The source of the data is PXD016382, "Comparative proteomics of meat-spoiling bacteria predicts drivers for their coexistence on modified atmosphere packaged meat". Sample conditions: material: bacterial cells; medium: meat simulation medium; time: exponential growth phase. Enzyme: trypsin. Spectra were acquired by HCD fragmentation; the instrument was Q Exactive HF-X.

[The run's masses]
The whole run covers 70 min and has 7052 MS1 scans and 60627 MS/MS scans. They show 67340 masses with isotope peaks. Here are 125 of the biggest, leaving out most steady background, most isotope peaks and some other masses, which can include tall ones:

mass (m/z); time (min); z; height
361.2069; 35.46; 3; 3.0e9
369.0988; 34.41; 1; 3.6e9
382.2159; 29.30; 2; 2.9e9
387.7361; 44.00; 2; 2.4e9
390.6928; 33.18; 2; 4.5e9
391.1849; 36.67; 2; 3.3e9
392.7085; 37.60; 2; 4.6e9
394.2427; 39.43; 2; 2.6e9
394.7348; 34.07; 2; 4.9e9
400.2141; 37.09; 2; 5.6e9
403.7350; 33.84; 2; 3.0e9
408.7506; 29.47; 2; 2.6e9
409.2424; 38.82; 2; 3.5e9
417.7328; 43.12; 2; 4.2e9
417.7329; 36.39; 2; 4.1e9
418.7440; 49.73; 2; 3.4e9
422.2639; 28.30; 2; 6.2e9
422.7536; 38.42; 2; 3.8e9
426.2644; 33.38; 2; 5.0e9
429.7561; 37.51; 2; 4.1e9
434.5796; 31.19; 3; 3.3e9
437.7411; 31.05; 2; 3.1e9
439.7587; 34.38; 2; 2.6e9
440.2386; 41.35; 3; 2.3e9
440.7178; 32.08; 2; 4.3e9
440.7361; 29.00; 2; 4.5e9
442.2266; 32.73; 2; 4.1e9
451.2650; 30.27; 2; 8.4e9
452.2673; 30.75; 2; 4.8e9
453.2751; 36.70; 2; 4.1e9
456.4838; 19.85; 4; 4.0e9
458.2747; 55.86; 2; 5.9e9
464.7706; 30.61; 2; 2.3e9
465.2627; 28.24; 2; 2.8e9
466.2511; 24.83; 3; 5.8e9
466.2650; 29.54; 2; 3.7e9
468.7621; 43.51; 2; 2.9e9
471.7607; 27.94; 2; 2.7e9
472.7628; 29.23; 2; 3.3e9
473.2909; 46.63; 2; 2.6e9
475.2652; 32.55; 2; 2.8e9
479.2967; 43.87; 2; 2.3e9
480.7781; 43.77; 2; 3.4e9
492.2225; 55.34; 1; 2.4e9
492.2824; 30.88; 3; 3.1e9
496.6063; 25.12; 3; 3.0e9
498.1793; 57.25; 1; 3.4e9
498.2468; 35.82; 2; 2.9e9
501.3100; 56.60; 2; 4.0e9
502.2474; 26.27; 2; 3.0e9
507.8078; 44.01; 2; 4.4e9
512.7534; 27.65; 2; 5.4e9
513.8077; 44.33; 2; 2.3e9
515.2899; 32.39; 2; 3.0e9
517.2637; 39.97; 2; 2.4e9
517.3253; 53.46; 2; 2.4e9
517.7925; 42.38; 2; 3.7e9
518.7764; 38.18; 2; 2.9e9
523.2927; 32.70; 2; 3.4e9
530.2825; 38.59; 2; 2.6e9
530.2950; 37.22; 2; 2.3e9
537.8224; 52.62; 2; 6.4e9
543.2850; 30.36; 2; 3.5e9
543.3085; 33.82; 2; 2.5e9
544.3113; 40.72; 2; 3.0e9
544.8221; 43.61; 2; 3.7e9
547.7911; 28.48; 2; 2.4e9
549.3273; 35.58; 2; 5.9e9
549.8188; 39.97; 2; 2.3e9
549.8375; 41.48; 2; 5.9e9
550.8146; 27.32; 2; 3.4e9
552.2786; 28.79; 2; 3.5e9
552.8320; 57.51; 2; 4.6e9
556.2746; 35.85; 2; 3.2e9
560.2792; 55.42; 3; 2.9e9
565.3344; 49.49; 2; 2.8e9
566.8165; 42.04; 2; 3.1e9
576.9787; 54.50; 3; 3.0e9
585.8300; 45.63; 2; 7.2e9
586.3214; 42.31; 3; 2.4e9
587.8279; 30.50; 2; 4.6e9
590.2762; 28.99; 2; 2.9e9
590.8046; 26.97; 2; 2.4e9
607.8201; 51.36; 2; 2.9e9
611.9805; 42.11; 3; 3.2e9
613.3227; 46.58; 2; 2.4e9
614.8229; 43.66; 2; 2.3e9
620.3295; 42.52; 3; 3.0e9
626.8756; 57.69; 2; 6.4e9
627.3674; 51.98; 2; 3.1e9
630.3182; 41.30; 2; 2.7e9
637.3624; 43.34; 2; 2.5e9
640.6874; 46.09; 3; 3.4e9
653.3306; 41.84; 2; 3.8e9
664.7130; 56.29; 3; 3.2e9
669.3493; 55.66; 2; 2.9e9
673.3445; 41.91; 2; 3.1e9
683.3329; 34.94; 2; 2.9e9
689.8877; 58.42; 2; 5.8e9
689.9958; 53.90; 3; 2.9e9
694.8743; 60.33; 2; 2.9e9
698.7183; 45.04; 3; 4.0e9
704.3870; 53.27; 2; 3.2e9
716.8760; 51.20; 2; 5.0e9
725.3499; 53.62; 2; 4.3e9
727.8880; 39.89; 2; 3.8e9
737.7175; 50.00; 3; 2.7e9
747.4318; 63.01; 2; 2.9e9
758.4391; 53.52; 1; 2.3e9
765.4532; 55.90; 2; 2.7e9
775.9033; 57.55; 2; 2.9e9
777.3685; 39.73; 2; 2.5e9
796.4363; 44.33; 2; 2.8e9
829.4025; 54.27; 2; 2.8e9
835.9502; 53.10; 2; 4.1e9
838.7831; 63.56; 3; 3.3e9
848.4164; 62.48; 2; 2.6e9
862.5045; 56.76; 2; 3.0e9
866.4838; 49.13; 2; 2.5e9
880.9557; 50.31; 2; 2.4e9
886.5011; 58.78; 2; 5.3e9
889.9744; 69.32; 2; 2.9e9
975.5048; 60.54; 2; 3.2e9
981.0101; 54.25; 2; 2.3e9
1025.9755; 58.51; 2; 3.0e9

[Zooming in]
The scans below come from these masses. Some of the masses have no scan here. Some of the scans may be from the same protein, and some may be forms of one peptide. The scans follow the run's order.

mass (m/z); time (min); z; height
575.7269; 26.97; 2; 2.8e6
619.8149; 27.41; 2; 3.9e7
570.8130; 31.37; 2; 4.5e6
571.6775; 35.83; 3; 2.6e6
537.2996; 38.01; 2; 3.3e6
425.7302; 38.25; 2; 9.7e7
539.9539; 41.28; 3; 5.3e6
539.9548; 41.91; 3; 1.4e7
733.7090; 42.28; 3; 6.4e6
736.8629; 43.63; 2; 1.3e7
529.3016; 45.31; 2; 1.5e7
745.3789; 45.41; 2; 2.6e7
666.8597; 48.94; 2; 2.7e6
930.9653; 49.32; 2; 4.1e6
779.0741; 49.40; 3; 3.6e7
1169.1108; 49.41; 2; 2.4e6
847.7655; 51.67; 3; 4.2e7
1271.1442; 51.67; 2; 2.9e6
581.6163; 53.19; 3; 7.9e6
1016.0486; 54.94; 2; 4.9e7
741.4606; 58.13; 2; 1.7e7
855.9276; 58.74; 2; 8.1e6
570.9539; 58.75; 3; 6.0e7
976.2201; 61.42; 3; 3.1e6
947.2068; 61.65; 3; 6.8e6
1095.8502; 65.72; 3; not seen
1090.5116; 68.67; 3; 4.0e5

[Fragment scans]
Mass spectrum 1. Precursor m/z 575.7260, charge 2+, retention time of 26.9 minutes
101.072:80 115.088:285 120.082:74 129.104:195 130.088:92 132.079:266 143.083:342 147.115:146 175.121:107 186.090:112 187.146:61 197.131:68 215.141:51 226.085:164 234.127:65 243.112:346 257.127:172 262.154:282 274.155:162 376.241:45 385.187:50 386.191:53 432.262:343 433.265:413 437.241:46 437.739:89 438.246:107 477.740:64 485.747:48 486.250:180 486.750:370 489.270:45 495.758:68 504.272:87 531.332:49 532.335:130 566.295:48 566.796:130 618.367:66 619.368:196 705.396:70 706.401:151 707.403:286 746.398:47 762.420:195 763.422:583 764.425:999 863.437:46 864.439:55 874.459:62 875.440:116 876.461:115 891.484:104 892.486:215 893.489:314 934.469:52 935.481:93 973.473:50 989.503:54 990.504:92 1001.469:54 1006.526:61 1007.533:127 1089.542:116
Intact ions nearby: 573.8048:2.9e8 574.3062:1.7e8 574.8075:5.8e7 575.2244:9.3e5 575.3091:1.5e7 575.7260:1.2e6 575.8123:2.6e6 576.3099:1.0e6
Peak identities: -
Suggested sequence: no peptide assigned

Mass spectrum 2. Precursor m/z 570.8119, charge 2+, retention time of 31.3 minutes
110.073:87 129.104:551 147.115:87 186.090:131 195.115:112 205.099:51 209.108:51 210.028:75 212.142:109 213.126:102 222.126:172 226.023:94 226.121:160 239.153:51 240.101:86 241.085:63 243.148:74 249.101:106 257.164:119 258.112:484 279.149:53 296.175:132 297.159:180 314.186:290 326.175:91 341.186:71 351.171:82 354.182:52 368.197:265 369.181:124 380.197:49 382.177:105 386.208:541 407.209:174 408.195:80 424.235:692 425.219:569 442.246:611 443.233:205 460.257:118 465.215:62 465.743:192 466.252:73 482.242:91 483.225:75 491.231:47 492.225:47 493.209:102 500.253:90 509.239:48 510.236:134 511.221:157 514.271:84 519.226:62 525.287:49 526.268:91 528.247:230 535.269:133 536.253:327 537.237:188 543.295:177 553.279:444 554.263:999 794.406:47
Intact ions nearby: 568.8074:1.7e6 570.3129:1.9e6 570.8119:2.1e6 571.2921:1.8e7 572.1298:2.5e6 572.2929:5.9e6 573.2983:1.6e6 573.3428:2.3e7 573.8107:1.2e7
Peak identities: 147.115 -> y1 +K, 465.743 -> y8(2+), 514.271 -> y9(2+) +P, 369.181 -> b6(2+), 129.104 -> y1-H2O, 110.073 -> immonium H
Suggested sequence: LPHEYPVGTK [90%]
From: Alanine racemase (alr, A0ABS7V112)

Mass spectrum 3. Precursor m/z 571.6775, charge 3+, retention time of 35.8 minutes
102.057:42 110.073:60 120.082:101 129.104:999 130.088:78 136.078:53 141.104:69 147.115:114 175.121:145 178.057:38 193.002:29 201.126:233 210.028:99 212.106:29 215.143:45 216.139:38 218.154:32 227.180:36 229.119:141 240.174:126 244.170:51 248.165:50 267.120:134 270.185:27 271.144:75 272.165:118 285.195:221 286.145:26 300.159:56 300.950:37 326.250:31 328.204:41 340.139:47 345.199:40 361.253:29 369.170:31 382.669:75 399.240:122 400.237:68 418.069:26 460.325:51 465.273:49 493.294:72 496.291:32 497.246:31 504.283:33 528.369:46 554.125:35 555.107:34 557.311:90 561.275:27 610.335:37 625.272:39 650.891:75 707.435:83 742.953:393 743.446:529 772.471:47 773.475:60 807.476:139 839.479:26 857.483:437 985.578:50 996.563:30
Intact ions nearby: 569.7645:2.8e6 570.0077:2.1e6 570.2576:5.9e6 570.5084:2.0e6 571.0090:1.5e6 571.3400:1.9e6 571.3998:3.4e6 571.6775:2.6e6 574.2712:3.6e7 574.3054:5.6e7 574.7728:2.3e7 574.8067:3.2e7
Peak identities: 147.115 -> y1 +K, 650.891 -> y11(2+), 707.435 -> y12(2+) +I, 742.953 -> y13(2+) +A, 807.476 -> y14(2+) +E, 229.119 -> b2 +VE, 300.159 -> b3 +A, 996.563 -> b9, 129.104 -> y1-H2O, 130.088 -> y1-NH3, 465.273 -> y8-NH3(2+), 201.126 -> a2, 272.165 -> a3, 102.057 -> immonium E
Suggested sequence: VEAITRPTQIEISKK [90%]
From: Alanine racemase (alr, A0ABS7V112)

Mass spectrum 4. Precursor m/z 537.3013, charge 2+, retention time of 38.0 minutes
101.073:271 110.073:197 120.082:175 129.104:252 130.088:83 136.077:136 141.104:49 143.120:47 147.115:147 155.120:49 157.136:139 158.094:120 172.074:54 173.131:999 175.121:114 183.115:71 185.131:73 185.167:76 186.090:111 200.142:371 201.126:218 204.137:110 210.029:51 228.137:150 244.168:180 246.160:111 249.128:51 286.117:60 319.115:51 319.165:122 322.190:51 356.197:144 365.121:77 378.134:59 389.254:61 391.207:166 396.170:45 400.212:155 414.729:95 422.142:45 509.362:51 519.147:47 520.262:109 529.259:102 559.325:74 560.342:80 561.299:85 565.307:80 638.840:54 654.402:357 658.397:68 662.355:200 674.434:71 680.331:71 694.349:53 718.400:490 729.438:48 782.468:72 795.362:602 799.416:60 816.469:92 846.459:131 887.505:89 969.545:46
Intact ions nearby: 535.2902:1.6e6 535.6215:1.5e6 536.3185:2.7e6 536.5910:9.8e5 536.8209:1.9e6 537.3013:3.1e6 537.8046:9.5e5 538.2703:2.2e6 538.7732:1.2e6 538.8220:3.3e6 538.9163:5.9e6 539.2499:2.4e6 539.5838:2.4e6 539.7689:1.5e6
Peak identities: 175.121 -> y1 +R, 718.400 -> y6, 846.459 -> y7 +Q, 228.137 -> b2 +NL, 356.197 -> b3 +Q, 158.094 -> y1-NH3, 654.402 -> y6-CH4SO, 414.729 -> y7-H2O(2+), 200.142 -> a2, 101.073 -> immonium Q
Suggested sequence: NLQPVM(+15.99)SLR [90%]
From: Alanine racemase (alr, A0ABS7V112)

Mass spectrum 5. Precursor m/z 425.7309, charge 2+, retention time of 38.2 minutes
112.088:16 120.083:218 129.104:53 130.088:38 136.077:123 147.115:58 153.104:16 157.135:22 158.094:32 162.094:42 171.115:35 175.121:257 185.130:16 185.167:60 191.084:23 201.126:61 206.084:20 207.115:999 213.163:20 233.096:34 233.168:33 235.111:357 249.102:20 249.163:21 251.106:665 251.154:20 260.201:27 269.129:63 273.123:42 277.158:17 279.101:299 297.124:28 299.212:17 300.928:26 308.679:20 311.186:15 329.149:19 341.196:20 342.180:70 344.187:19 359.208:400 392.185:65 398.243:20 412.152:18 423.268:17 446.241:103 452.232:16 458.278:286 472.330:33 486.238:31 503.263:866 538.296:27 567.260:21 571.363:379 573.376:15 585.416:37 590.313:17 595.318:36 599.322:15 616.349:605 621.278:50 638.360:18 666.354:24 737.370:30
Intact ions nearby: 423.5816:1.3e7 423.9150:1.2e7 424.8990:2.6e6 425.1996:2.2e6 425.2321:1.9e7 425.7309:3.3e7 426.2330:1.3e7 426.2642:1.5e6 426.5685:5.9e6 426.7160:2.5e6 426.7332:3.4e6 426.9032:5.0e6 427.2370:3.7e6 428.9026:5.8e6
Peak identities: 175.121 -> y1 +R, 446.241 -> y4 +GVD, 503.263 -> y5 +G, 616.349 -> y6 +I, 308.679 -> y6(2+), 235.111 -> b2 +SF, 158.094 -> y1-NH3, 273.123 -> y2-NH3, 486.238 -> y5-NH3, 599.322 -> y6-NH3, 207.115 -> a2, 171.115 -> internal-IG, 329.149 -> internal-GGVD, 112.088 -> immonium R-NH3, 120.083 -> immonium F
Suggested sequence: SFIGGVDR [95%]
From: Quaternary amine transport ATP-binding protein (KIJ07_03275, A0ABS7V251)

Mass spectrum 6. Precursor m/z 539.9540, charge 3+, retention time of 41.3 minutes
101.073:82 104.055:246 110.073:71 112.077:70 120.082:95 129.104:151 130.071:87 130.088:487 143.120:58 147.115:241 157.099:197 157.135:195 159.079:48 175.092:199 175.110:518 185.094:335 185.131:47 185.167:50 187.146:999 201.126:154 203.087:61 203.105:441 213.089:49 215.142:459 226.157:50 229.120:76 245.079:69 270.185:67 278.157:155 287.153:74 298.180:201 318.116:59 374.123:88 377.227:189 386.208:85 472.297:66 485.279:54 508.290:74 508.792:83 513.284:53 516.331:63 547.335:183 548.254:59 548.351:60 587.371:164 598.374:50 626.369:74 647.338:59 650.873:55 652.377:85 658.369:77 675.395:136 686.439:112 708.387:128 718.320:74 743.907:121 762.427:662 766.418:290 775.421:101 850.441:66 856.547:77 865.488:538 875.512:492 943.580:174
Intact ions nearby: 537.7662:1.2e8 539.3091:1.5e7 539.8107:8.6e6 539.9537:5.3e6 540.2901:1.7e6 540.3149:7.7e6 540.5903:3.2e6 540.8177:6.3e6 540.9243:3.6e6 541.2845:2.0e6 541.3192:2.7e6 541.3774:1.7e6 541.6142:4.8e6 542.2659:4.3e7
Peak identities: 147.115 -> y1 +K, 516.331 -> y4 +VNR, 587.371 -> y5 +A, 686.439 -> y6 +V, 856.547 -> y8 +GL, 943.580 -> y9 +S, 472.297 -> y9(2+), 650.873 -> y12(2+) +EEV, 708.387 -> y13(2+) +D, 743.907 -> y14(2+) +A, 203.087 -> b2 +MA, 318.116 -> b3 +D, 129.104 -> y1-H2O, 130.088 -> y1-NH3, 175.092 -> a2, 270.185 -> internal-GLV, 374.123 -> internal-DEE, 104.055 -> immonium M
Suggested sequence: MADEEVSGLVAVNRK [99%]
From: Quaternary amine transport ATP-binding protein (KIJ07_03275, A0ABS7V251)
Apparently also in the isolation window: TTLSQGIVMK [z=2] - 203.105 -> b2, 278.157 -> y2, 377.227 -> y3, 547.335 -> y5, 675.395 -> y6, 762.427 -> y7, 875.512 -> y8

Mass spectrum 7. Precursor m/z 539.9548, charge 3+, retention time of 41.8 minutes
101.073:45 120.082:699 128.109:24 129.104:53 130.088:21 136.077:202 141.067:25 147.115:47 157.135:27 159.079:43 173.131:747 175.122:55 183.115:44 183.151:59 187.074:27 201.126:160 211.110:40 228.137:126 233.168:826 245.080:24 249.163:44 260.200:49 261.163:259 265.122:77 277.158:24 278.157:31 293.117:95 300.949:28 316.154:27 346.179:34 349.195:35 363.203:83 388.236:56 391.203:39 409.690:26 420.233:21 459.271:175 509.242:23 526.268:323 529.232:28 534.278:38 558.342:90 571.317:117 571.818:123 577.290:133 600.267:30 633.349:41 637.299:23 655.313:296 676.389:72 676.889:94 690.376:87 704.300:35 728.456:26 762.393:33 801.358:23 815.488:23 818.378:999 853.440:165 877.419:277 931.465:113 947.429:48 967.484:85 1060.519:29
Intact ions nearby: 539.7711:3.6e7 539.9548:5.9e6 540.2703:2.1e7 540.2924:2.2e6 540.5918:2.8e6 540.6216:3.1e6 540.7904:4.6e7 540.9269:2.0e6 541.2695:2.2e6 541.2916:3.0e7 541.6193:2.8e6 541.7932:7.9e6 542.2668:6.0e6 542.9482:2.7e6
Peak identities: 175.122 -> y1 +R, 388.236 -> y3 +VN, 459.271 -> y4 +A, 558.342 -> y5 +V, 728.456 -> y7 +GL, 815.488 -> y8 +S, 704.300 -> b6, 947.429 -> b9 +VSG, 1060.519 -> b10 +L, 534.278 -> p-NH3(3+)
Suggested sequence: KMADEEVSGLVAVNR [90%]
From: Quaternary amine transport ATP-binding protein (KIJ07_03275, A0ABS7V251)
Apparently also in the isolation window: INYISDDIK [z=2] - 147.115 -> y1, 228.137 -> b2, 260.200 -> y2, 391.203 -> b3, 577.290 -> y5, 690.376 -> y6, 853.440 -> y7, 967.484 -> y8

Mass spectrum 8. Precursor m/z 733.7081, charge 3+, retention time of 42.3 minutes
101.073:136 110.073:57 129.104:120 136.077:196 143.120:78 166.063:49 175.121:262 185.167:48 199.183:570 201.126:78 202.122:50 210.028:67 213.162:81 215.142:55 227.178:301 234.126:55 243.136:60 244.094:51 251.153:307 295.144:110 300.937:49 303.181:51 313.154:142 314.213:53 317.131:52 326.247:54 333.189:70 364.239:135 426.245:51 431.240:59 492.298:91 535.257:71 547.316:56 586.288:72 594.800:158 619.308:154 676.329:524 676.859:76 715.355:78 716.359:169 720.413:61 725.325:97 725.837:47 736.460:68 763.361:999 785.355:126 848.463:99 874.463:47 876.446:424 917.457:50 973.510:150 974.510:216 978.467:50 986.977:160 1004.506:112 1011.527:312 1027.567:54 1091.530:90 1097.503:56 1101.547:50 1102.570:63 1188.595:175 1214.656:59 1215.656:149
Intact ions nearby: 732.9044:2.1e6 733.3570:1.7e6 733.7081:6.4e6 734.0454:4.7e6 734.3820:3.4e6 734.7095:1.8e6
Peak identities: 175.121 -> y1 +R, 303.181 -> y2 +Q, 431.240 -> y3 +Q, 619.308 -> y5 +GM, 676.329 -> y6 +G, 763.361 -> y7 +S, 876.446 -> y8 +L, 1004.506 -> y9 +Q, 1091.530 -> y10 +S, 1188.595 -> y11 +P, 594.800 -> y11(2+), 986.977 -> y17(2+), 227.178 -> b2 +LL, 314.213 -> b3 +S, 848.463 -> b7, 1011.527 -> b8 +Y, 586.288 -> y11-NH3(2+), 978.467 -> y17-NH3(2+), 199.183 -> a2, 201.126 -> internal-LS, 244.094 -> internal-DQ, 295.144 -> internal-PSQ-H2O, 313.154 -> internal-PSQ, 317.131 -> internal-GMQ, 535.257 -> internal-YKDQ, 101.073 -> immonium Q, 136.077 -> immonium Y
Suggested sequence: LLSYKDQYPSQLSGGMQQR [99%]
From: Quaternary amine transport ATP-binding protein (KIJ07_03275, A0ABS7V251)
Apparently also in the isolation window: LHLQPSEVIDGTR [z=2] - 251.153 -> b2, 364.239 -> b3, 492.298 -> b4, 973.510 -> y9, 1214.656 -> y11

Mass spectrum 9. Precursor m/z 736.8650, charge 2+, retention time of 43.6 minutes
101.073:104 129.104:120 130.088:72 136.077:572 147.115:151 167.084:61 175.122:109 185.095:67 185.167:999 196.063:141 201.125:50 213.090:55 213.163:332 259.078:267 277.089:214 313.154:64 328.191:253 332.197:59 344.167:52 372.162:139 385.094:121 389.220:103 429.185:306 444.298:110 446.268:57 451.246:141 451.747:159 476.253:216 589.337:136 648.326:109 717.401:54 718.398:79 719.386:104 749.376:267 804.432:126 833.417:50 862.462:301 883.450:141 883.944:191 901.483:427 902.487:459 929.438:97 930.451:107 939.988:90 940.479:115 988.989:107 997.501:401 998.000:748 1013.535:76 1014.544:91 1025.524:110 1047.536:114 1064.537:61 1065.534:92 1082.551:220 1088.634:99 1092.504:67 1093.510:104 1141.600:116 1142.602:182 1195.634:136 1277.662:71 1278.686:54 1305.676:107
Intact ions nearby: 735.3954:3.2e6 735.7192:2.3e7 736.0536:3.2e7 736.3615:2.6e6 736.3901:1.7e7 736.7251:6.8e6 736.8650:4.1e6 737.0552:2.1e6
Peak identities: 147.115 -> y1 +K, 446.268 -> y4 +EAV, 648.326 -> y6 +SD, 749.376 -> y7 +T, 862.462 -> y8 +L, 1025.524 -> y9 +Y, 1082.551 -> y10 +G, 1195.634 -> y11 +L, 277.089 -> b2 +EM(+15.99), 129.104 -> y1-H2O, 130.088 -> y1-NH3, 1064.537 -> y10-H2O, 1065.534 -> y10-NH3, 213.090 -> b2-CH4SO, 259.078 -> b2-H2O, 372.162 -> b3-H2O, 429.185 -> b4-H2O, 136.077 -> immonium Y
Suggested sequence: EM(+15.99)LGYLTSDEAVK isolated at M+1 [99%]
From: Quaternary amine transport ATP-binding protein (KIJ07_03275, A0ABS7V251)

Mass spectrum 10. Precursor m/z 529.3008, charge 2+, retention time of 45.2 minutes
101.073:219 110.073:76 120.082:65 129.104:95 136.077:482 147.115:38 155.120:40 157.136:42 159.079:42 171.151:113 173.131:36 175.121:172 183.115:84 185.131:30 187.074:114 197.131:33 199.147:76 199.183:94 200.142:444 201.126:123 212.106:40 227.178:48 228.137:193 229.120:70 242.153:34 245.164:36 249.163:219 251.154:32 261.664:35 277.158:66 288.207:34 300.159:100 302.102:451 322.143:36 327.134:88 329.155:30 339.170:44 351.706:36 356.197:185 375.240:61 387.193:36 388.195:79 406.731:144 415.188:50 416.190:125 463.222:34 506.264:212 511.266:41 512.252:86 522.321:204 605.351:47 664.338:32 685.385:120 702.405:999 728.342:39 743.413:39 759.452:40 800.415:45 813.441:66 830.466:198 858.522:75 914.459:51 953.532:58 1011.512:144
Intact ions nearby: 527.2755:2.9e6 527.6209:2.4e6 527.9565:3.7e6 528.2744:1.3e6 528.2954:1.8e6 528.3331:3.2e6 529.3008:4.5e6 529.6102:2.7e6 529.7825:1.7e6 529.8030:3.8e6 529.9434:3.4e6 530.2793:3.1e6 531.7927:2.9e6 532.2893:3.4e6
Compared with scan 4, this peptide measures about 16.00 Da lighter. The peaks in common include scan 4's b2, b3 and y1. Moved by the same mass: that scan's y6 to 702.405, y7 to 830.466.
Peak identities: 175.121 -> y1 +R, 288.207 -> y2 +L, 375.240 -> y3 +S, 605.351 -> y5 +VM, 702.405 -> y6 +P, 351.706 -> y6(2+), 830.466 -> y7 +Q, 228.137 -> b2 +NL, 356.197 -> b3 +Q, 685.385 -> y6-NH3, 813.441 -> y7-NH3, 406.731 -> y7-H2O(2+), 339.170 -> b3-NH3, 200.142 -> a2, 101.073 -> immonium Q
Suggested sequence: NLQPVMSLR [99%]
From: Alanine racemase (alr, A0ABS7V112)
Apparently also in the isolation window: YLADIPNDYPIHR [z=3] - 277.158 -> b2, 463.222 -> b4, 522.321 -> y4, 800.415 -> y6, 914.459 -> y7, 1011.512 -> y8

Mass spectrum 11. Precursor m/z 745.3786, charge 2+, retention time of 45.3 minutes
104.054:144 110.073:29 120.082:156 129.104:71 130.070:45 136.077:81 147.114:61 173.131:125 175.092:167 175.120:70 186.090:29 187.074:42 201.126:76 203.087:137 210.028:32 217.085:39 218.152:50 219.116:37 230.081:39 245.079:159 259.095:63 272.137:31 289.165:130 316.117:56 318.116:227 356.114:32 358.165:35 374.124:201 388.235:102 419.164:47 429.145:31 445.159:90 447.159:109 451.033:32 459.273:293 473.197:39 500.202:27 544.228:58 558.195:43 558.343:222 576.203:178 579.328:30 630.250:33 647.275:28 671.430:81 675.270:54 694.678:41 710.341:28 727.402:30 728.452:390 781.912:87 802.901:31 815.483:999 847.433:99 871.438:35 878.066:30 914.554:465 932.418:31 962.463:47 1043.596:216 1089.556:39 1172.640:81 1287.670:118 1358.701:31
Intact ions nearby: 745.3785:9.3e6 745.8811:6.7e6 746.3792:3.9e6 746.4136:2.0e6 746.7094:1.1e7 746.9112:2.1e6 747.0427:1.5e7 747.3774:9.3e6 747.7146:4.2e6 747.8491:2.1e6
Against scan 6, this peptide measures about 128.10 Da lighter. The peaks in common include scan 6's b2 and b3. Shifted by that mass: that scan's y4 to 388.235 (y3 here), y5 to 459.273 (y4 here), y6 to 558.343 (y5 here), y8 to 728.452 (y7 here), y9 to 815.483 (y8 here).
Peak identities: 175.120 -> y1 +R, 289.165 -> y2 +N, 388.235 -> y3 +V, 459.273 -> y4 +A, 558.343 -> y5 +V, 671.430 -> y6 +L, 728.452 -> y7 +G, 815.483 -> y8 +S, 914.554 -> y9 +V, 1043.596 -> y10 +E, 1172.640 -> y11 +E, 1287.670 -> y12 +D, 1358.701 -> y13 +A, 203.087 -> b2 +MA, 318.116 -> b3 +D, 447.159 -> b4 +E, 576.203 -> b5 +E, 675.270 -> b6 +V, 932.418 -> b9 +SGL, 272.137 -> y2-NH3, 429.145 -> b4-H2O, 558.195 -> b5-H2O, 175.092 -> a2, 419.164 -> a4, 647.275 -> a6, 187.074 -> internal-AD, 217.085 -> internal-DE-CO, 245.079 -> internal-DE, 259.095 -> internal-EE, 316.117 -> internal-ADE, 356.114 -> internal-DEE-H2O, 358.165 -> internal-EEV, 374.124 -> internal-DEE, 445.159 -> internal-ADEE, 104.054 -> immonium M
Suggested sequence: MADEEVSGLVAVNR [99%]
From: Quaternary amine transport ATP-binding protein (KIJ07_03275, A0ABS7V251)

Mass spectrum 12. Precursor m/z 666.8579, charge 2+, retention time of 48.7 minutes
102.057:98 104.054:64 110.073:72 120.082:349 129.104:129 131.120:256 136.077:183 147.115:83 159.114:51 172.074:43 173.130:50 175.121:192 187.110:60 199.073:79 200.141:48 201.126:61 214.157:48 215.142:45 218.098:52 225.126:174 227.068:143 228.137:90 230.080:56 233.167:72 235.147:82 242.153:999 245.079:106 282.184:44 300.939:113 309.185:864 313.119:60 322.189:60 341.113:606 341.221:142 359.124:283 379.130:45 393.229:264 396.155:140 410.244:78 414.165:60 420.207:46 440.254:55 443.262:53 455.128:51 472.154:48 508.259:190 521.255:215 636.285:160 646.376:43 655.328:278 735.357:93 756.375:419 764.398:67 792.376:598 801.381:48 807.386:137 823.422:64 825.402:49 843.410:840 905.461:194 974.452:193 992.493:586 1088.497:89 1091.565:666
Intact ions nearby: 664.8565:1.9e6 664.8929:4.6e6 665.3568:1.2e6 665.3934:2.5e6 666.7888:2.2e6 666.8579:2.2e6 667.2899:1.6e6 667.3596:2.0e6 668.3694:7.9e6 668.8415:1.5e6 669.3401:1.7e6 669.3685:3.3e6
Peak identities: 175.121 -> y1 +R, 420.207 -> y4 +GMG, 521.255 -> y5 +T, 636.285 -> y6 +D, 735.357 -> y7 +V, 792.376 -> y8 +G, 905.461 -> y9 +L, 992.493 -> y10 +S, 1091.565 -> y11 +V, 242.153 -> b2 +LQ, 341.221 -> b3 +V, 225.126 -> b2-NH3, 410.244 -> b4-H2O, 214.157 -> a2, 104.054 -> immonium M
Suggested sequence: LQVSLGVDTGMGR [99%]
From: Alanine racemase (alr, A0ABS7V112)

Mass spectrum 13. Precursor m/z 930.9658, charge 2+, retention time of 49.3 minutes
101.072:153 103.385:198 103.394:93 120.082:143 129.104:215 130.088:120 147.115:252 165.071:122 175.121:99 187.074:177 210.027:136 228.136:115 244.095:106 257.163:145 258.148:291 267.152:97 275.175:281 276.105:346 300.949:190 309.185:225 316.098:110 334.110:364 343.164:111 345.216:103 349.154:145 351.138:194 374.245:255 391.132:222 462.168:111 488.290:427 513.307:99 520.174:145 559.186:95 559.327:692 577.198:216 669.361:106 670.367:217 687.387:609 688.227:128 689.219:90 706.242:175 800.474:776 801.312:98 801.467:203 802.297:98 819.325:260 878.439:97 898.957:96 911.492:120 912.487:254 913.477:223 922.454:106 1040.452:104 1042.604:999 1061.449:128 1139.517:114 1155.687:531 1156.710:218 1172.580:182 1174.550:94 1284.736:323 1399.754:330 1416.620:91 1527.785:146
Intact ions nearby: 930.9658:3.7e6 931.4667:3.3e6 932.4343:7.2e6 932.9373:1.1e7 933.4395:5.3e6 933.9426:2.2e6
Peak identities: 147.115 -> y1 +K, 275.175 -> y2 +Q, 374.245 -> y3 +V, 488.290 -> y4 +N, 559.327 -> y5 +A, 687.387 -> y6 +Q, 800.474 -> y7 +L, 1042.604 -> y9 +LE, 1155.687 -> y10 +L, 1284.736 -> y11 +E, 1399.754 -> y12 +D, 187.074 -> b2 +GE, 334.110 -> b3 +M(+15.99), 462.168 -> b4 +Q, 577.198 -> b5 +D, 706.242 -> b6 +E, 819.325 -> b7 +L, 1061.449 -> b9 +LE, 1174.550 -> b10 +L, 129.104 -> y1-H2O, 130.088 -> y1-NH3, 257.163 -> y2-H2O, 258.148 -> y2-NH3, 670.367 -> y6-NH3, 911.492 -> y8-H2O, 912.487 -> y8-NH3, 316.098 -> b3-H2O, 559.186 -> b5-H2O, 688.227 -> b6-H2O, 689.219 -> b6-NH3, 801.312 -> b7-H2O, 802.297 -> b7-NH3, 922.454 -> p-NH3(2+), 228.136 -> internal-VQ, 244.095 -> internal-QD, 276.105 -> internal-M(+15.99)Q, 391.132 -> internal-M(+15.99)QD, 520.174 -> internal-EM(+15.99)QD, 101.072 -> immonium Q
Suggested sequence: GEM(+15.99)QDELLELQANVQK [99%]
From: Quaternary amine transport ATP-binding protein (KIJ07_03275, A0ABS7V251)

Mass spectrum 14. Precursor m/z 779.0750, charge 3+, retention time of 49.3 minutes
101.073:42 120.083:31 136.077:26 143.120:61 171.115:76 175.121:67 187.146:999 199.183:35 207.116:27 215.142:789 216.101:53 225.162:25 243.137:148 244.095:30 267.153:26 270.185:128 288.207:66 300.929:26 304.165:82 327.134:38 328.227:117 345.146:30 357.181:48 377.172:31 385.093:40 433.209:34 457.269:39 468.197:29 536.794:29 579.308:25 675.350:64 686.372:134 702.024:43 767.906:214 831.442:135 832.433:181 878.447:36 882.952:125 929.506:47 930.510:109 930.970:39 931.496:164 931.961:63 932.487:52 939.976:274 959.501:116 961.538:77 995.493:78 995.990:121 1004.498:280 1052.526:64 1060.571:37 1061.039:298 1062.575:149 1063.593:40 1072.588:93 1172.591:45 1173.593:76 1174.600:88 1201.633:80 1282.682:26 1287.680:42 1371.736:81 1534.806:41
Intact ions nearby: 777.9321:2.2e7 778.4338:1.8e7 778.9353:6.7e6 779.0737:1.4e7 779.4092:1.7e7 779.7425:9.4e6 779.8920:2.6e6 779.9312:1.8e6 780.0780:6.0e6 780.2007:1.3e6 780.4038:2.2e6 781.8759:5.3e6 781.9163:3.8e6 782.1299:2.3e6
Peak identities: 175.121 -> y1 +R, 304.165 -> y2 +E, 433.209 -> y3 +E, 675.350 -> y5 +NK, 831.442 -> y7 +GV, 959.501 -> y8 +Q, 1072.588 -> y9 +I, 536.794 -> y9(2+), 1201.633 -> y10 +E, 1371.736 -> y12 +GL, 686.372 -> y12(2+), 1534.806 -> y13 +Y, 767.906 -> y13(2+), 832.433 -> y14(2+) +E, 882.952 -> y15(2+) +T, 939.976 -> y16(2+) +N, 1004.498 -> y17(2+) +E, 1061.039 -> y18(2+) +L, 215.142 -> b2 +TL, 328.227 -> b3 +L, 457.269 -> b4 +E, 930.970 -> y16-H2O(2+), 995.493 -> y17-H2O(2+), 995.990 -> y17-NH3(2+), 1052.526 -> y18-NH3(2+), 187.146 -> a2, 216.101 -> internal-NT, 243.137 -> internal-LE, 244.095 -> internal-EN, 327.134 -> internal-ENT-H2O, 345.146 -> internal-ENT, 357.181 -> internal-LEN, 101.073 -> immonium Q, 136.077 -> immonium Y
Suggested sequence: TLLENTEYGLEIQGVNKEER [99%]
From: Quaternary amine transport ATP-binding protein (KIJ07_03275, A0ABS7V251)
Apparently also in the isolation window: GIVLNEPSVVAVDDK [z=2] - 171.115 -> b2, 270.185 -> b3, 377.172 -> y3, 929.506 -> y9, 1172.591 -> y11

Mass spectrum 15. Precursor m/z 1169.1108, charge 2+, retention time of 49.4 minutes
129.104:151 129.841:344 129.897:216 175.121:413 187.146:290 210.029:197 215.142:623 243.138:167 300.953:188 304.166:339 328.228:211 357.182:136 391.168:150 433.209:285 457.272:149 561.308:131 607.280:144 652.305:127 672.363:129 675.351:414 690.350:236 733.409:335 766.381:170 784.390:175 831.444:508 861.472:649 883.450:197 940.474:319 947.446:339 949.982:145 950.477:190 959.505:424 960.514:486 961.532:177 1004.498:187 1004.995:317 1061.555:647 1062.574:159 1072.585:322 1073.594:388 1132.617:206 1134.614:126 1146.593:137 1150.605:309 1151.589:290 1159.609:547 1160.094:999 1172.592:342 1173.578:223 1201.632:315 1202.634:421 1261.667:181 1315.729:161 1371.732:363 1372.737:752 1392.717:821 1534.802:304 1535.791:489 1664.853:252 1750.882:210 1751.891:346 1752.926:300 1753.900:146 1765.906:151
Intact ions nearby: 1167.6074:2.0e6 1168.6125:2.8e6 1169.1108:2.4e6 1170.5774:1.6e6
Peak identities: 175.121 -> y1 +R, 304.166 -> y2 +E, 433.209 -> y3 +E, 561.308 -> y4 +K, 675.351 -> y5 +N, 831.444 -> y7 +GV, 959.505 -> y8 +Q, 1072.585 -> y9 +I, 1201.632 -> y10 +E, 1371.732 -> y12 +GL, 1534.802 -> y13 +Y, 1004.498 -> y17(2+), 215.142 -> b2 +TL, 328.228 -> b3 +L, 457.272 -> b4 +E, 672.363 -> b6 +NT, 784.390 -> b7-NH3, 947.446 -> b8-NH3, 187.146 -> a2, 357.182 -> internal-LEN, 960.514 -> y8+i, 1004.995 -> y17(2+)+i, 1073.594 -> y9+i, 1202.634 -> y10+i, 1372.737 -> y12+i
Suggested sequence: TLLENTEYGLEIQGVNKEER isolated at M+2 [95%]
From: Quaternary amine transport ATP-binding protein (KIJ07_03275, A0ABS7V251)

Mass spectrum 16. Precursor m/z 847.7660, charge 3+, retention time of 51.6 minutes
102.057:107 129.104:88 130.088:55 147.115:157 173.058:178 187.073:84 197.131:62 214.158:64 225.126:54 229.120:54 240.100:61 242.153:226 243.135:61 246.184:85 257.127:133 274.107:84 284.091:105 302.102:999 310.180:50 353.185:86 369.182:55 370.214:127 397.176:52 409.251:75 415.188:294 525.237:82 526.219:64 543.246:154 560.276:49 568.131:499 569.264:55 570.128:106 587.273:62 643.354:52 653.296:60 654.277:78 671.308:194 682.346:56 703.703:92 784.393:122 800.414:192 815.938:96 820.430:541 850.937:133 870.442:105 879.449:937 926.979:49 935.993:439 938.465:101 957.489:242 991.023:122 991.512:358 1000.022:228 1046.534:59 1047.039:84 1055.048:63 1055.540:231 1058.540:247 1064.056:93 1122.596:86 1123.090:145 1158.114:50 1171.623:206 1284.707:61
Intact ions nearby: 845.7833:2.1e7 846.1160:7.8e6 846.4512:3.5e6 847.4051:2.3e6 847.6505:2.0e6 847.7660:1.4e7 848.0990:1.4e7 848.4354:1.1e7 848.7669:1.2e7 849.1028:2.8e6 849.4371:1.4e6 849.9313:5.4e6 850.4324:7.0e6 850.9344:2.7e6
Peak identities: 147.115 -> y1 +K, 246.184 -> y2 +V, 409.251 -> y3 +Y, 820.430 -> y7, 957.489 -> y8 +H, 1058.540 -> y9 +T, 1171.623 -> y10 +L, 1284.707 -> y11 +I, 800.414 -> y14(2+) +GEE, 850.937 -> y15(2+) +T, 879.449 -> y16(2+) +G, 935.993 -> y17(2+) +I, 1000.022 -> y18(2+) +Q, 1064.056 -> y19(2+) +Q, 173.058 -> b2 +DG, 302.102 -> b3 +E, 415.188 -> b4 +L, 543.246 -> b5 +Q, 671.308 -> b6 +Q, 784.393 -> b7 +I, 129.104 -> y1-H2O, 130.088 -> y1-NH3, 353.185 -> y6-H2O(2+), 870.442 -> y16-H2O(2+), 926.979 -> y17-H2O(2+), 991.023 -> y18-H2O(2+), 991.512 -> y18-NH3(2+), 1055.048 -> y19-H2O(2+), 1055.540 -> y19-NH3(2+), 284.091 -> b3-H2O, 397.176 -> b4-H2O, 525.237 -> b5-H2O, 526.219 -> b5-NH3, 653.296 -> b6-H2O, 654.277 -> b6-NH3, 274.107 -> a3, 187.073 -> internal-GE, 214.158 -> internal-LQ-CO, 225.126 -> internal-EL-H2O, 242.153 -> internal-LQ, 243.135 -> internal-EL, 257.127 -> internal-QQ, 370.214 -> internal-LQQ, 102.057 -> immonium E
Suggested sequence: DGELQQIGTGEEILTHPANEYVK [99%]
From: Quaternary amine transport ATP-binding protein (KIJ07_03275, A0ABS7V251)

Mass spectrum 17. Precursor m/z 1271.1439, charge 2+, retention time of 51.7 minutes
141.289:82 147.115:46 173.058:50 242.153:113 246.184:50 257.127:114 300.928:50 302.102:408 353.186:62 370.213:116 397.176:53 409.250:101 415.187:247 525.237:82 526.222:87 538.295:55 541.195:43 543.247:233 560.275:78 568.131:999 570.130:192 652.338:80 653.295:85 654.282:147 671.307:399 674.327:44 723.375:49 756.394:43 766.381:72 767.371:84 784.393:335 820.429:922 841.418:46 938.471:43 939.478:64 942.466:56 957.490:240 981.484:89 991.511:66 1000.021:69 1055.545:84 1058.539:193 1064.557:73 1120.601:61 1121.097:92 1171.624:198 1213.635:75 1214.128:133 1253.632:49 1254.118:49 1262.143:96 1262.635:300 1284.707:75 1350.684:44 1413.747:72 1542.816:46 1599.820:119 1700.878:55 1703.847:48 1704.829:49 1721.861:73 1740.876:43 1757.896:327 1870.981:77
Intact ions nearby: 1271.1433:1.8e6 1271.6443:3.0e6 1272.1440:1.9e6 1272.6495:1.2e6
The same neutral mass as scan 16, at another charge and at about the same time. The peaks in common include scan 16's y2, y3, y7, y8, y9, y10, y11 and y18(2+).
Peak identities: 147.115 -> y1 +K, 246.184 -> y2 +V, 409.250 -> y3 +Y, 538.295 -> y4 +E, 652.338 -> y5 +N, 723.375 -> y6 +A, 820.429 -> y7 +P, 957.490 -> y8 +H, 1058.539 -> y9 +T, 1171.624 -> y10 +L, 1284.707 -> y11 +I, 1413.747 -> y12 +E, 1599.820 -> y14 +GE, 1700.878 -> y15 +T, 1757.896 -> y16 +G, 1870.981 -> y17 +I, 1000.021 -> y18(2+) +Q, 1120.601 -> y20(2+) +LQ, 1213.635 -> y22(2+) +GE, 173.058 -> b2 +DG, 302.102 -> b3 +E, 415.187 -> b4 +L, 543.247 -> b5 +Q, 671.307 -> b6 +Q, 784.393 -> b7 +I, 841.418 -> b8 +G, 942.466 -> b9 +T, 1721.861 -> b16, 939.478 -> y8-H2O, 1740.876 -> y16-NH3, 991.511 -> y18-NH3(2+), 1055.545 -> y19-NH3(2+), 397.176 -> b4-H2O, 525.237 -> b5-H2O, 526.222 -> b5-NH3, 653.295 -> b6-H2O, 654.282 -> b6-NH3, 766.381 -> b7-H2O, 767.371 -> b7-NH3, 981.484 -> b10-H2O, 1703.847 -> b16-H2O, 1704.829 -> b16-NH3, 756.394 -> a7, 1262.143 -> p-H2O(2+), 1262.635 -> p-NH3(2+), 242.153 -> internal-LQ, 257.127 -> internal-QQ, 370.213 -> internal-LQQ, 674.327 -> internal-PANEYV, 1121.097 -> y20(2+)+i, 1214.128 -> y22(2+)+i
Suggested sequence: DGELQQIGTGEEILTHPANEYVK [99%]
From: Quaternary amine transport ATP-binding protein (KIJ07_03275, A0ABS7V251)

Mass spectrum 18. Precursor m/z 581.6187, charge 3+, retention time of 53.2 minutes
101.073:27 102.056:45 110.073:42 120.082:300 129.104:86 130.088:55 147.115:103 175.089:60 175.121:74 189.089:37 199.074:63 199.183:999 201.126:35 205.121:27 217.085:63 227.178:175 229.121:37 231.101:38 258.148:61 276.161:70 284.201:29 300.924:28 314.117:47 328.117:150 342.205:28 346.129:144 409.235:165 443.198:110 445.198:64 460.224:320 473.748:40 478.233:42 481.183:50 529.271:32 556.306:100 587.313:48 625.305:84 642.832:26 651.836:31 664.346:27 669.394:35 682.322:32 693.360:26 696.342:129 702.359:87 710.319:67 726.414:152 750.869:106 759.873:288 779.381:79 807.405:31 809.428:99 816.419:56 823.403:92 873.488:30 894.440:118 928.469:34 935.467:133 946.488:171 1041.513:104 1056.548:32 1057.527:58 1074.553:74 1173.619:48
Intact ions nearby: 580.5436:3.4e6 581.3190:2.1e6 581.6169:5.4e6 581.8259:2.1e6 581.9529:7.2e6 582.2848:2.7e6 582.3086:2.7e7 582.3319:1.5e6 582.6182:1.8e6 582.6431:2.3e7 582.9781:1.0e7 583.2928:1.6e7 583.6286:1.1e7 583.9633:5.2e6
Peak identities: 175.121 -> y1 +R, 409.235 -> y3 +PH, 205.121 -> y3(2+), 556.306 -> y4 +F, 669.394 -> y5 +L, 726.414 -> y6 +G, 873.488 -> y7 +F, 481.183 -> b4, 101.073 -> immonium Q, 110.073 -> immonium H, 120.082 -> immonium F
Suggested sequence: M(+15.99)SM(+15.99)VFQNFGLFPHR [99%]
From: Quaternary amine transport ATP-binding protein (KIJ07_03275, A0ABS7V251)

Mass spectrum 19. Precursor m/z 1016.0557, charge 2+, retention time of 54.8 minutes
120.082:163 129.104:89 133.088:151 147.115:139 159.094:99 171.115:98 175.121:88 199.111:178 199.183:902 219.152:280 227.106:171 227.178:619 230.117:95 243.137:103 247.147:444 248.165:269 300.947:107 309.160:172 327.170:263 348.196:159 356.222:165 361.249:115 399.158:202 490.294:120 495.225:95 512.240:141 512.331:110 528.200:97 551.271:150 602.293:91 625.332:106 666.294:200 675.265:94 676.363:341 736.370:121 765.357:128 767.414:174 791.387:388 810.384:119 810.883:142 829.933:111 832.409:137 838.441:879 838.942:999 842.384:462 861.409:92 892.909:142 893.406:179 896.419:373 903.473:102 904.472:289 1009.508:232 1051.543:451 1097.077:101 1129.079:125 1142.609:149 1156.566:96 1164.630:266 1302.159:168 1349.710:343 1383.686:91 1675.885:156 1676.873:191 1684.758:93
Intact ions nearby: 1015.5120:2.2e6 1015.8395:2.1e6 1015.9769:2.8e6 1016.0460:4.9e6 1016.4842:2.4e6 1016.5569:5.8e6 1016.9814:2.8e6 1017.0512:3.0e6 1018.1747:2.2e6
Peak identities: 147.115 -> y1 +K, 248.165 -> y2 +T, 361.249 -> y3 +I, 490.294 -> y4 +E, 676.363 -> y6 +GE, 791.387 -> y7 +D, 904.472 -> y8 +I, 1051.543 -> y9 +F, 1164.630 -> y10 +L, 1349.710 -> y12 +GQ, 1675.885 -> y15 +PTQ, 838.441 -> y15(2+), 227.178 -> b2 +LI, 356.222 -> b3 +E, 129.104 -> y1-H2O, 829.933 -> y15-NH3(2+), 199.183 -> a2, 171.115 -> internal-PT-CO, 199.111 -> internal-PT, 227.106 -> internal-EP, 230.117 -> internal-TQ, 243.137 -> internal-IE, 309.160 -> internal-PTQ-H2O, 327.170 -> internal-PTQ, 120.082 -> immonium F, 838.942 -> y15(2+)+i
Suggested sequence: LIEPTQGQLFIDGEEITK [90%]
From: Quaternary amine transport ATP-binding protein (KIJ07_03275, A0ABS7V251)
Apparently also in the isolation window: FVTPEGDEFIMVDTAGM(+15.99)R [z=2] - 175.121 -> y1, 247.147 -> b2, 348.196 -> b3, 551.271 -> y5, 666.294 -> y6, 1156.566 -> y10

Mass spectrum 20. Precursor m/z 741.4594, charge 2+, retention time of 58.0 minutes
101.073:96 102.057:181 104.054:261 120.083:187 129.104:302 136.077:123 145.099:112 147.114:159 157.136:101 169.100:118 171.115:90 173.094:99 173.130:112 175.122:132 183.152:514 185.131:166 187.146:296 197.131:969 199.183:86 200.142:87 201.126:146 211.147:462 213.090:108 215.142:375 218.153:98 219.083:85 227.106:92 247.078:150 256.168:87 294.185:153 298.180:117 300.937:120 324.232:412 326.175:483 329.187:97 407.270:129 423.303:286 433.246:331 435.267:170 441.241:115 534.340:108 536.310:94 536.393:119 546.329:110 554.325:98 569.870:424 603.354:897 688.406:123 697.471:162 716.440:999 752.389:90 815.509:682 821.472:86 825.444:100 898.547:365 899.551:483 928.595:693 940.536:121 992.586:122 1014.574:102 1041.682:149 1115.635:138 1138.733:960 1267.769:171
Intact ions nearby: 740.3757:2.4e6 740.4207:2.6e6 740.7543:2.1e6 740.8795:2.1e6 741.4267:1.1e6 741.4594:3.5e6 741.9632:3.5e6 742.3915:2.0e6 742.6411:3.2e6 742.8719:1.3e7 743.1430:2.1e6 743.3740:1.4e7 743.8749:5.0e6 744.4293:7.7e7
Peak identities: 147.114 -> y1 +K, 218.153 -> y2 +A, 433.246 -> y4 +SQ, 546.329 -> y5 +I, 603.354 -> y6 +G, 716.440 -> y7 +L, 815.509 -> y8 +V, 928.595 -> y9 +L, 1041.682 -> y10 +I, 1138.733 -> y11 +P, 569.870 -> y11(2+), 1267.769 -> y12 +E, 215.142 -> b2 +IT, 441.241 -> b4 +EP, 554.325 -> b5 +I, 129.104 -> y1-H2O, 200.142 -> y2-H2O, 201.126 -> y2-NH3, 329.187 -> y3-NH3, 197.131 -> b2-H2O, 326.175 -> b3-H2O, 536.310 -> b5-H2O, 187.146 -> a2, 171.115 -> internal-LG, 183.152 -> internal-PI-CO, 211.147 -> internal-PI, 227.106 -> internal-EP, 324.232 -> internal-PIL, 423.303 -> internal-PILV, 101.073 -> immonium Q, 102.057 -> immonium E
Suggested sequence: ITEPILVLGISQAK [99%]
From: Alanine racemase (alr, A0ABS7V112)

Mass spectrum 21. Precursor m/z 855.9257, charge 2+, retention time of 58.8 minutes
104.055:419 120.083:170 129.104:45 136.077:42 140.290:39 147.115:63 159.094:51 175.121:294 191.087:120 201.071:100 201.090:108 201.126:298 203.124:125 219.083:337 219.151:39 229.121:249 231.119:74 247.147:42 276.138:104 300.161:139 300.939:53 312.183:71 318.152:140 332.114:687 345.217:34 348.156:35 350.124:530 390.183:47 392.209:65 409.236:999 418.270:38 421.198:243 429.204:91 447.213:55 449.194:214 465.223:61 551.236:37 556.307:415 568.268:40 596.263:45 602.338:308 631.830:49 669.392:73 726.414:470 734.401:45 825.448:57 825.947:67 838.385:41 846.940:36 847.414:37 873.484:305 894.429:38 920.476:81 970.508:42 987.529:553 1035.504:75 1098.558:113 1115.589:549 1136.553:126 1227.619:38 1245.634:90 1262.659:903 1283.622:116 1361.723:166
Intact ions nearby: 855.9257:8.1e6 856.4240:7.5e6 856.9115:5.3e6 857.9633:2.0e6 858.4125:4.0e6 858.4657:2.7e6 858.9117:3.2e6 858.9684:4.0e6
Against scan 18, the neutral mass is about 32.00 Da lighter. Recurring here: that scan's y1, y3, y4, y5, y6 and y7. Shifted by that mass: scan 18's b4 to 449.194.
Peak identities: 175.121 -> y1 +R, 312.183 -> y2 +H, 409.236 -> y3 +P, 556.307 -> y4 +F, 669.392 -> y5 +L, 726.414 -> y6 +G, 873.484 -> y7 +F, 987.529 -> y8 +N, 1115.589 -> y9 +Q, 1262.659 -> y10 +F, 631.830 -> y10(2+), 1361.723 -> y11 +V, 219.083 -> b2 +MS, 350.124 -> b3 +M, 449.194 -> b4 +V, 596.263 -> b5 +F, 392.209 -> y3-NH3, 970.508 -> y8-NH3, 1098.558 -> y9-NH3, 1245.634 -> y10-NH3, 201.071 -> b2-H2O, 332.114 -> b3-H2O, 191.087 -> a2, 421.198 -> a4, 568.268 -> a5, 847.414 -> p-NH3(2+), 203.124 -> internal-MV-CO, 219.151 -> internal-VF-CO, 231.119 -> internal-MV, 247.147 -> internal-VF, 276.138 -> internal-FQ, 318.152 -> internal-SMV, 390.183 -> internal-FQN, 465.223 -> internal-SMVF, 104.055 -> immonium M, 120.083 -> immonium F
Suggested sequence: MSMVFQNFGLFPHR [99%]
From: Quaternary amine transport ATP-binding protein (KIJ07_03275, A0ABS7V251)

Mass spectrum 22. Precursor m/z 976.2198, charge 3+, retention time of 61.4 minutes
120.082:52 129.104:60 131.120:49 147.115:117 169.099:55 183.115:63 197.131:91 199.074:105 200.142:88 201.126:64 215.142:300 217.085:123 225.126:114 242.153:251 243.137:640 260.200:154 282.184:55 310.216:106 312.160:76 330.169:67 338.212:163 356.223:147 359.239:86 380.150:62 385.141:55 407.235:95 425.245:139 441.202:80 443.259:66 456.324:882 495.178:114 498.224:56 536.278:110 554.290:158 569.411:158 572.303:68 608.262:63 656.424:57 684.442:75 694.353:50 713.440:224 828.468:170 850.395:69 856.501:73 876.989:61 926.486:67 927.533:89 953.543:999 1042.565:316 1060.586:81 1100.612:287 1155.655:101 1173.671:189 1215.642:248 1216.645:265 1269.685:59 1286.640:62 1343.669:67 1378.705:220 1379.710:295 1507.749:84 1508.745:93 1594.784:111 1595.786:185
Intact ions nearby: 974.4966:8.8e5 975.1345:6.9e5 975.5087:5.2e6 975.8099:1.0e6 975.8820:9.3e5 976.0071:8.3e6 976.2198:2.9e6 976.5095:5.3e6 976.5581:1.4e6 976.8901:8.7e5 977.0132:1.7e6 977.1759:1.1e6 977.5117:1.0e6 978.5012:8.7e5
Peak identities: 359.239 -> y3 +ALR, 656.424 -> y6 +PTV, 713.440 -> y7 +G, 828.468 -> y8 +D, 927.533 -> y9 +V, 1042.565 -> y10 +D, 1155.655 -> y11 +I, 1269.685 -> y12 +N, 876.989 -> y17(2+), 1060.586 -> b10, 1173.671 -> b11 +I
Suggested sequence: SKVLTAESIMIPALTTNIDVDGPTVALR isolated at M+1 [90%]
From: Quaternary amine transport ATP-binding protein (KIJ07_03275, A0ABS7V251)

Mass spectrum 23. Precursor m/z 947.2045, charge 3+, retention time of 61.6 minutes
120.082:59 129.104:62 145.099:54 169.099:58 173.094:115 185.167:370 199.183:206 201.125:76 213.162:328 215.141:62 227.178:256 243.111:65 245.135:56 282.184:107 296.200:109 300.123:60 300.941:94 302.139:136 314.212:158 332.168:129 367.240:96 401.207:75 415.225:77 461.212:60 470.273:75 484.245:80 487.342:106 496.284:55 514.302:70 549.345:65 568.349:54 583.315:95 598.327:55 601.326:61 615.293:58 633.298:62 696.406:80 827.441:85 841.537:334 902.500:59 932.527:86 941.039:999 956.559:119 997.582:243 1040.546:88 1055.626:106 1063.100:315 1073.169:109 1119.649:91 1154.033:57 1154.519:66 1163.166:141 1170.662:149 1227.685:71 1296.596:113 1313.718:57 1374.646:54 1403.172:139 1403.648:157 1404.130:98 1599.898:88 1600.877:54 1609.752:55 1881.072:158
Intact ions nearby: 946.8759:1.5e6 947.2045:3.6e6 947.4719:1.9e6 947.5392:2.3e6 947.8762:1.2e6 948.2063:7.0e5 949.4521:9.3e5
Peak identities: 487.342 -> y4, 841.537 -> y8, 956.559 -> y9 +D, 1055.626 -> y10 +V, 1170.662 -> y11 +D, 1599.898 -> y15, 1881.072 -> y18 +PAL, 941.039 -> y18(2+), 997.582 -> y19(2+) +I, 1063.100 -> y20(2+) +M, 1119.649 -> y21(2+) +I, 1163.166 -> y22(2+) +S, 1227.685 -> y23(2+) +E, 1313.718 -> y25(2+) +TA, 213.162 -> b2 +VL, 314.212 -> b3 +T, 601.326 -> b6 +AES, 129.104 -> y1-H2O, 470.273 -> y9-NH3(2+), 932.527 -> y18-NH3(2+), 296.200 -> b3-H2O, 367.240 -> b4-H2O, 496.284 -> b5-H2O, 583.315 -> b6-H2O, 696.406 -> b7-H2O, 827.441 -> b8-H2O, 185.167 -> a2, 145.099 -> internal-TA-CO, 169.099 -> internal-PA, 173.094 -> internal-TA, 201.125 -> internal-SI, 215.141 -> internal-LT, 245.135 -> internal-IM, 282.184 -> internal-IPA, 302.139 -> internal-TAE, 332.168 -> internal-SIM, 401.207 -> internal-AESI, 415.225 -> internal-LTAE, 461.212 -> internal-ESIM, 598.327 -> internal-PALTTN
Suggested sequence: VLTAESIMIPALTTNIDVDGPTVALRK isolated at M+1 [99%]
From: Quaternary amine transport ATP-binding protein (KIJ07_03275, A0ABS7V251)

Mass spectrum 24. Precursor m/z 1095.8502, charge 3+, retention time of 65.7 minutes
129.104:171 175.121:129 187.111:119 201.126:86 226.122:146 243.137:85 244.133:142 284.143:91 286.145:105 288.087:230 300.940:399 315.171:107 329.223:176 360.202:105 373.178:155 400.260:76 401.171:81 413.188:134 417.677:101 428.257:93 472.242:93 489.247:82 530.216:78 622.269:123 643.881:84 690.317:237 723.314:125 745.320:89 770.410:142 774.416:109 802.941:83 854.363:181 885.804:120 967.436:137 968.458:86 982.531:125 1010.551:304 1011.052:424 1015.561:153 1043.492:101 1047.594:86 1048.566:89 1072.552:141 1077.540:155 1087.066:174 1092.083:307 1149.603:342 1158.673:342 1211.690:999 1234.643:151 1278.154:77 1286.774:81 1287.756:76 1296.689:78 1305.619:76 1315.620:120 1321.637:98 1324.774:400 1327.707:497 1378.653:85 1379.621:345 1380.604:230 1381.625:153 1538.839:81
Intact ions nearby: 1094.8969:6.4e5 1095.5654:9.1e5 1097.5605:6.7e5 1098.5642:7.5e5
Peak identities: 175.121 -> y1 +R, 622.269 -> y5, 723.314 -> y6 +T, 854.363 -> y7 +M, 1379.621 -> y11, 690.317 -> y11(2+), 1321.637 -> y23(2+), 1378.653 -> y24(2+) +N, 288.087 -> b3 +DGD, 401.171 -> b4 +L, 530.216 -> b5 +E, 1315.620 -> y11-CH4SO, 373.178 -> a4
Suggested sequence: DGDLENTLEDVAQHANLAPWEIMTGM(+15.99)QDR [90%]
From: Alanine racemase (alr, A0ABS7V112)

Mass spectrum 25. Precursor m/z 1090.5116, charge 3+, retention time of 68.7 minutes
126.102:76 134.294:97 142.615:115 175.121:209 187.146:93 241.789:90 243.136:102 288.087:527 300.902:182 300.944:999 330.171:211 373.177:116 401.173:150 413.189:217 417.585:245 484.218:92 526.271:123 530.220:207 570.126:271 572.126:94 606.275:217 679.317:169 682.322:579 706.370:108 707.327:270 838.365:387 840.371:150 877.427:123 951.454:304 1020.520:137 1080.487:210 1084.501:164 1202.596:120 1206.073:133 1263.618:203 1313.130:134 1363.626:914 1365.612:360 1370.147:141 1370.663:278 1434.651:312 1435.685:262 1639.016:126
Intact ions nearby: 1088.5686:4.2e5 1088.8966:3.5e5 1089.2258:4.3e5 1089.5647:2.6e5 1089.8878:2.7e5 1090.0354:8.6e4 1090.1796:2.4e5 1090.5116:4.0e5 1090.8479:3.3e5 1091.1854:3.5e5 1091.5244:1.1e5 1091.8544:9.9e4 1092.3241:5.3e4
Against scan 24, the neutral mass is about 16.02 Da lighter. Recurring here: scan 24's b3, b4, b5 and y1. Moved by the same mass, divided by the ion's charge: that scan's y7 to 838.365, y11 to 1363.626, y11(2+) to 682.322, y24(2+) to 1370.663.
Peak identities: 175.121 -> y1 +R, 606.275 -> y5, 707.327 -> y6 +T, 838.365 -> y7 +M, 951.454 -> y8 +I, 1080.487 -> y9 +E, 1363.626 -> y11 +PW, 682.322 -> y11(2+), 1434.651 -> y12 +A, 1370.663 -> y24(2+), 288.087 -> b3 +DGD, 401.173 -> b4 +L, 530.220 -> b5 +E, 840.371 -> b8-H2O, 373.177 -> a4, 1084.501 -> p-H2O(3+), 243.136 -> internal-LE, 413.189 -> internal-PWE, 526.271 -> internal-PWEI
Suggested sequence: DGDLENTLEDVAQHANLAPWEIMTGMQDR [90%]
From: Alanine racemase (alr, A0ABS7V112)

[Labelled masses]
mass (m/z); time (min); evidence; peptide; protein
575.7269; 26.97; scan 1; unknown; -
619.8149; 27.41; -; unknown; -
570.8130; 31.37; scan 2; LPHEYPVGTK; alr
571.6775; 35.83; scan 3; VEAITRPTQIEISKK; alr
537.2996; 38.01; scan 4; NLQPVM(+15.99)SLR; alr
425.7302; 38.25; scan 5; SFIGGVDR; Quaternary amine transport ATP-binding protein (A0ABS7V251)
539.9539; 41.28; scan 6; MADEEVSGLVAVNRK; Quaternary amine transport ATP-binding protein (A0ABS7V251)
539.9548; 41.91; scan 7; KMADEEVSGLVAVNR; Quaternary amine transport ATP-binding protein (A0ABS7V251)
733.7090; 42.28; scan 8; LLSYKDQYPSQLSGGMQQR; Quaternary amine transport ATP-binding protein (A0ABS7V251)
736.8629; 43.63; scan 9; EM(+15.99)LGYLTSDEAVK isolated at M+1; Quaternary amine transport ATP-binding protein (A0ABS7V251)
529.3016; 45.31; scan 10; NLQPVMSLR; alr
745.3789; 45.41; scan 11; MADEEVSGLVAVNR; Quaternary amine transport ATP-binding protein (A0ABS7V251)
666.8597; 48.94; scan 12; LQVSLGVDTGMGR; alr
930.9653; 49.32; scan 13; GEM(+15.99)QDELLELQANVQK; Quaternary amine transport ATP-binding protein (A0ABS7V251)
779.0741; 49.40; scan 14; TLLENTEYGLEIQGVNKEER; Quaternary amine transport ATP-binding protein (A0ABS7V251)
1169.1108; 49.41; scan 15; TLLENTEYGLEIQGVNKEER isolated at M+2; Quaternary amine transport ATP-binding protein (A0ABS7V251)
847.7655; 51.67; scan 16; DGELQQIGTGEEILTHPANEYVK; Quaternary amine transport ATP-binding protein (A0ABS7V251)
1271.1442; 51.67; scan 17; DGELQQIGTGEEILTHPANEYVK; Quaternary amine transport ATP-binding protein (A0ABS7V251)
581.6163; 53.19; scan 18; M(+15.99)SM(+15.99)VFQNFGLFPHR; Quaternary amine transport ATP-binding protein (A0ABS7V251)
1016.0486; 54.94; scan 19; LIEPTQGQLFIDGEEITK; Quaternary amine transport ATP-binding protein (A0ABS7V251)
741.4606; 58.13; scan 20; ITEPILVLGISQAK; alr
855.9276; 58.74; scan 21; MSMVFQNFGLFPHR; Quaternary amine transport ATP-binding protein (A0ABS7V251)
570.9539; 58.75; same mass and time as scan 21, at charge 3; MSMVFQNFGLFPHR; Quaternary amine transport ATP-binding protein (A0ABS7V251)
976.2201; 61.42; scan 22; SKVLTAESIMIPALTTNIDVDGPTVALR isolated at M+1; Quaternary amine transport ATP-binding protein (A0ABS7V251)
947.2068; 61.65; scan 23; VLTAESIMIPALTTNIDVDGPTVALRK isolated at M+1; Quaternary amine transport ATP-binding protein (A0ABS7V251)
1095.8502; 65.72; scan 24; DGDLENTLEDVAQHANLAPWEIMTGM(+15.99)QDR; alr
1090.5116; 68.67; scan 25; DGDLENTLEDVAQHANLAPWEIMTGMQDR; alr

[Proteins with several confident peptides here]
- Scans 2, 3, 4, 10, 12, 20, 24 and 25: 6 peptides of Alanine racemase (alr, A0ABS7V112). These scans cover residues 2-16, 78-91, 124-136, 240-248, 319-328 and 335-363 of its 370 residues.
- Scans 5, 6, 7, 8, 9, 11, 13, 14, 15, 16, 17, 18, 19, 21, 22 and 23: 13 peptides of Quaternary amine transport ATP-binding protein (KIJ07_03275, A0ABS7V251). These scans cover residues 76-93, 107-140, 153-171, 200-215, 239-313 and 315-327 of its 397 residues.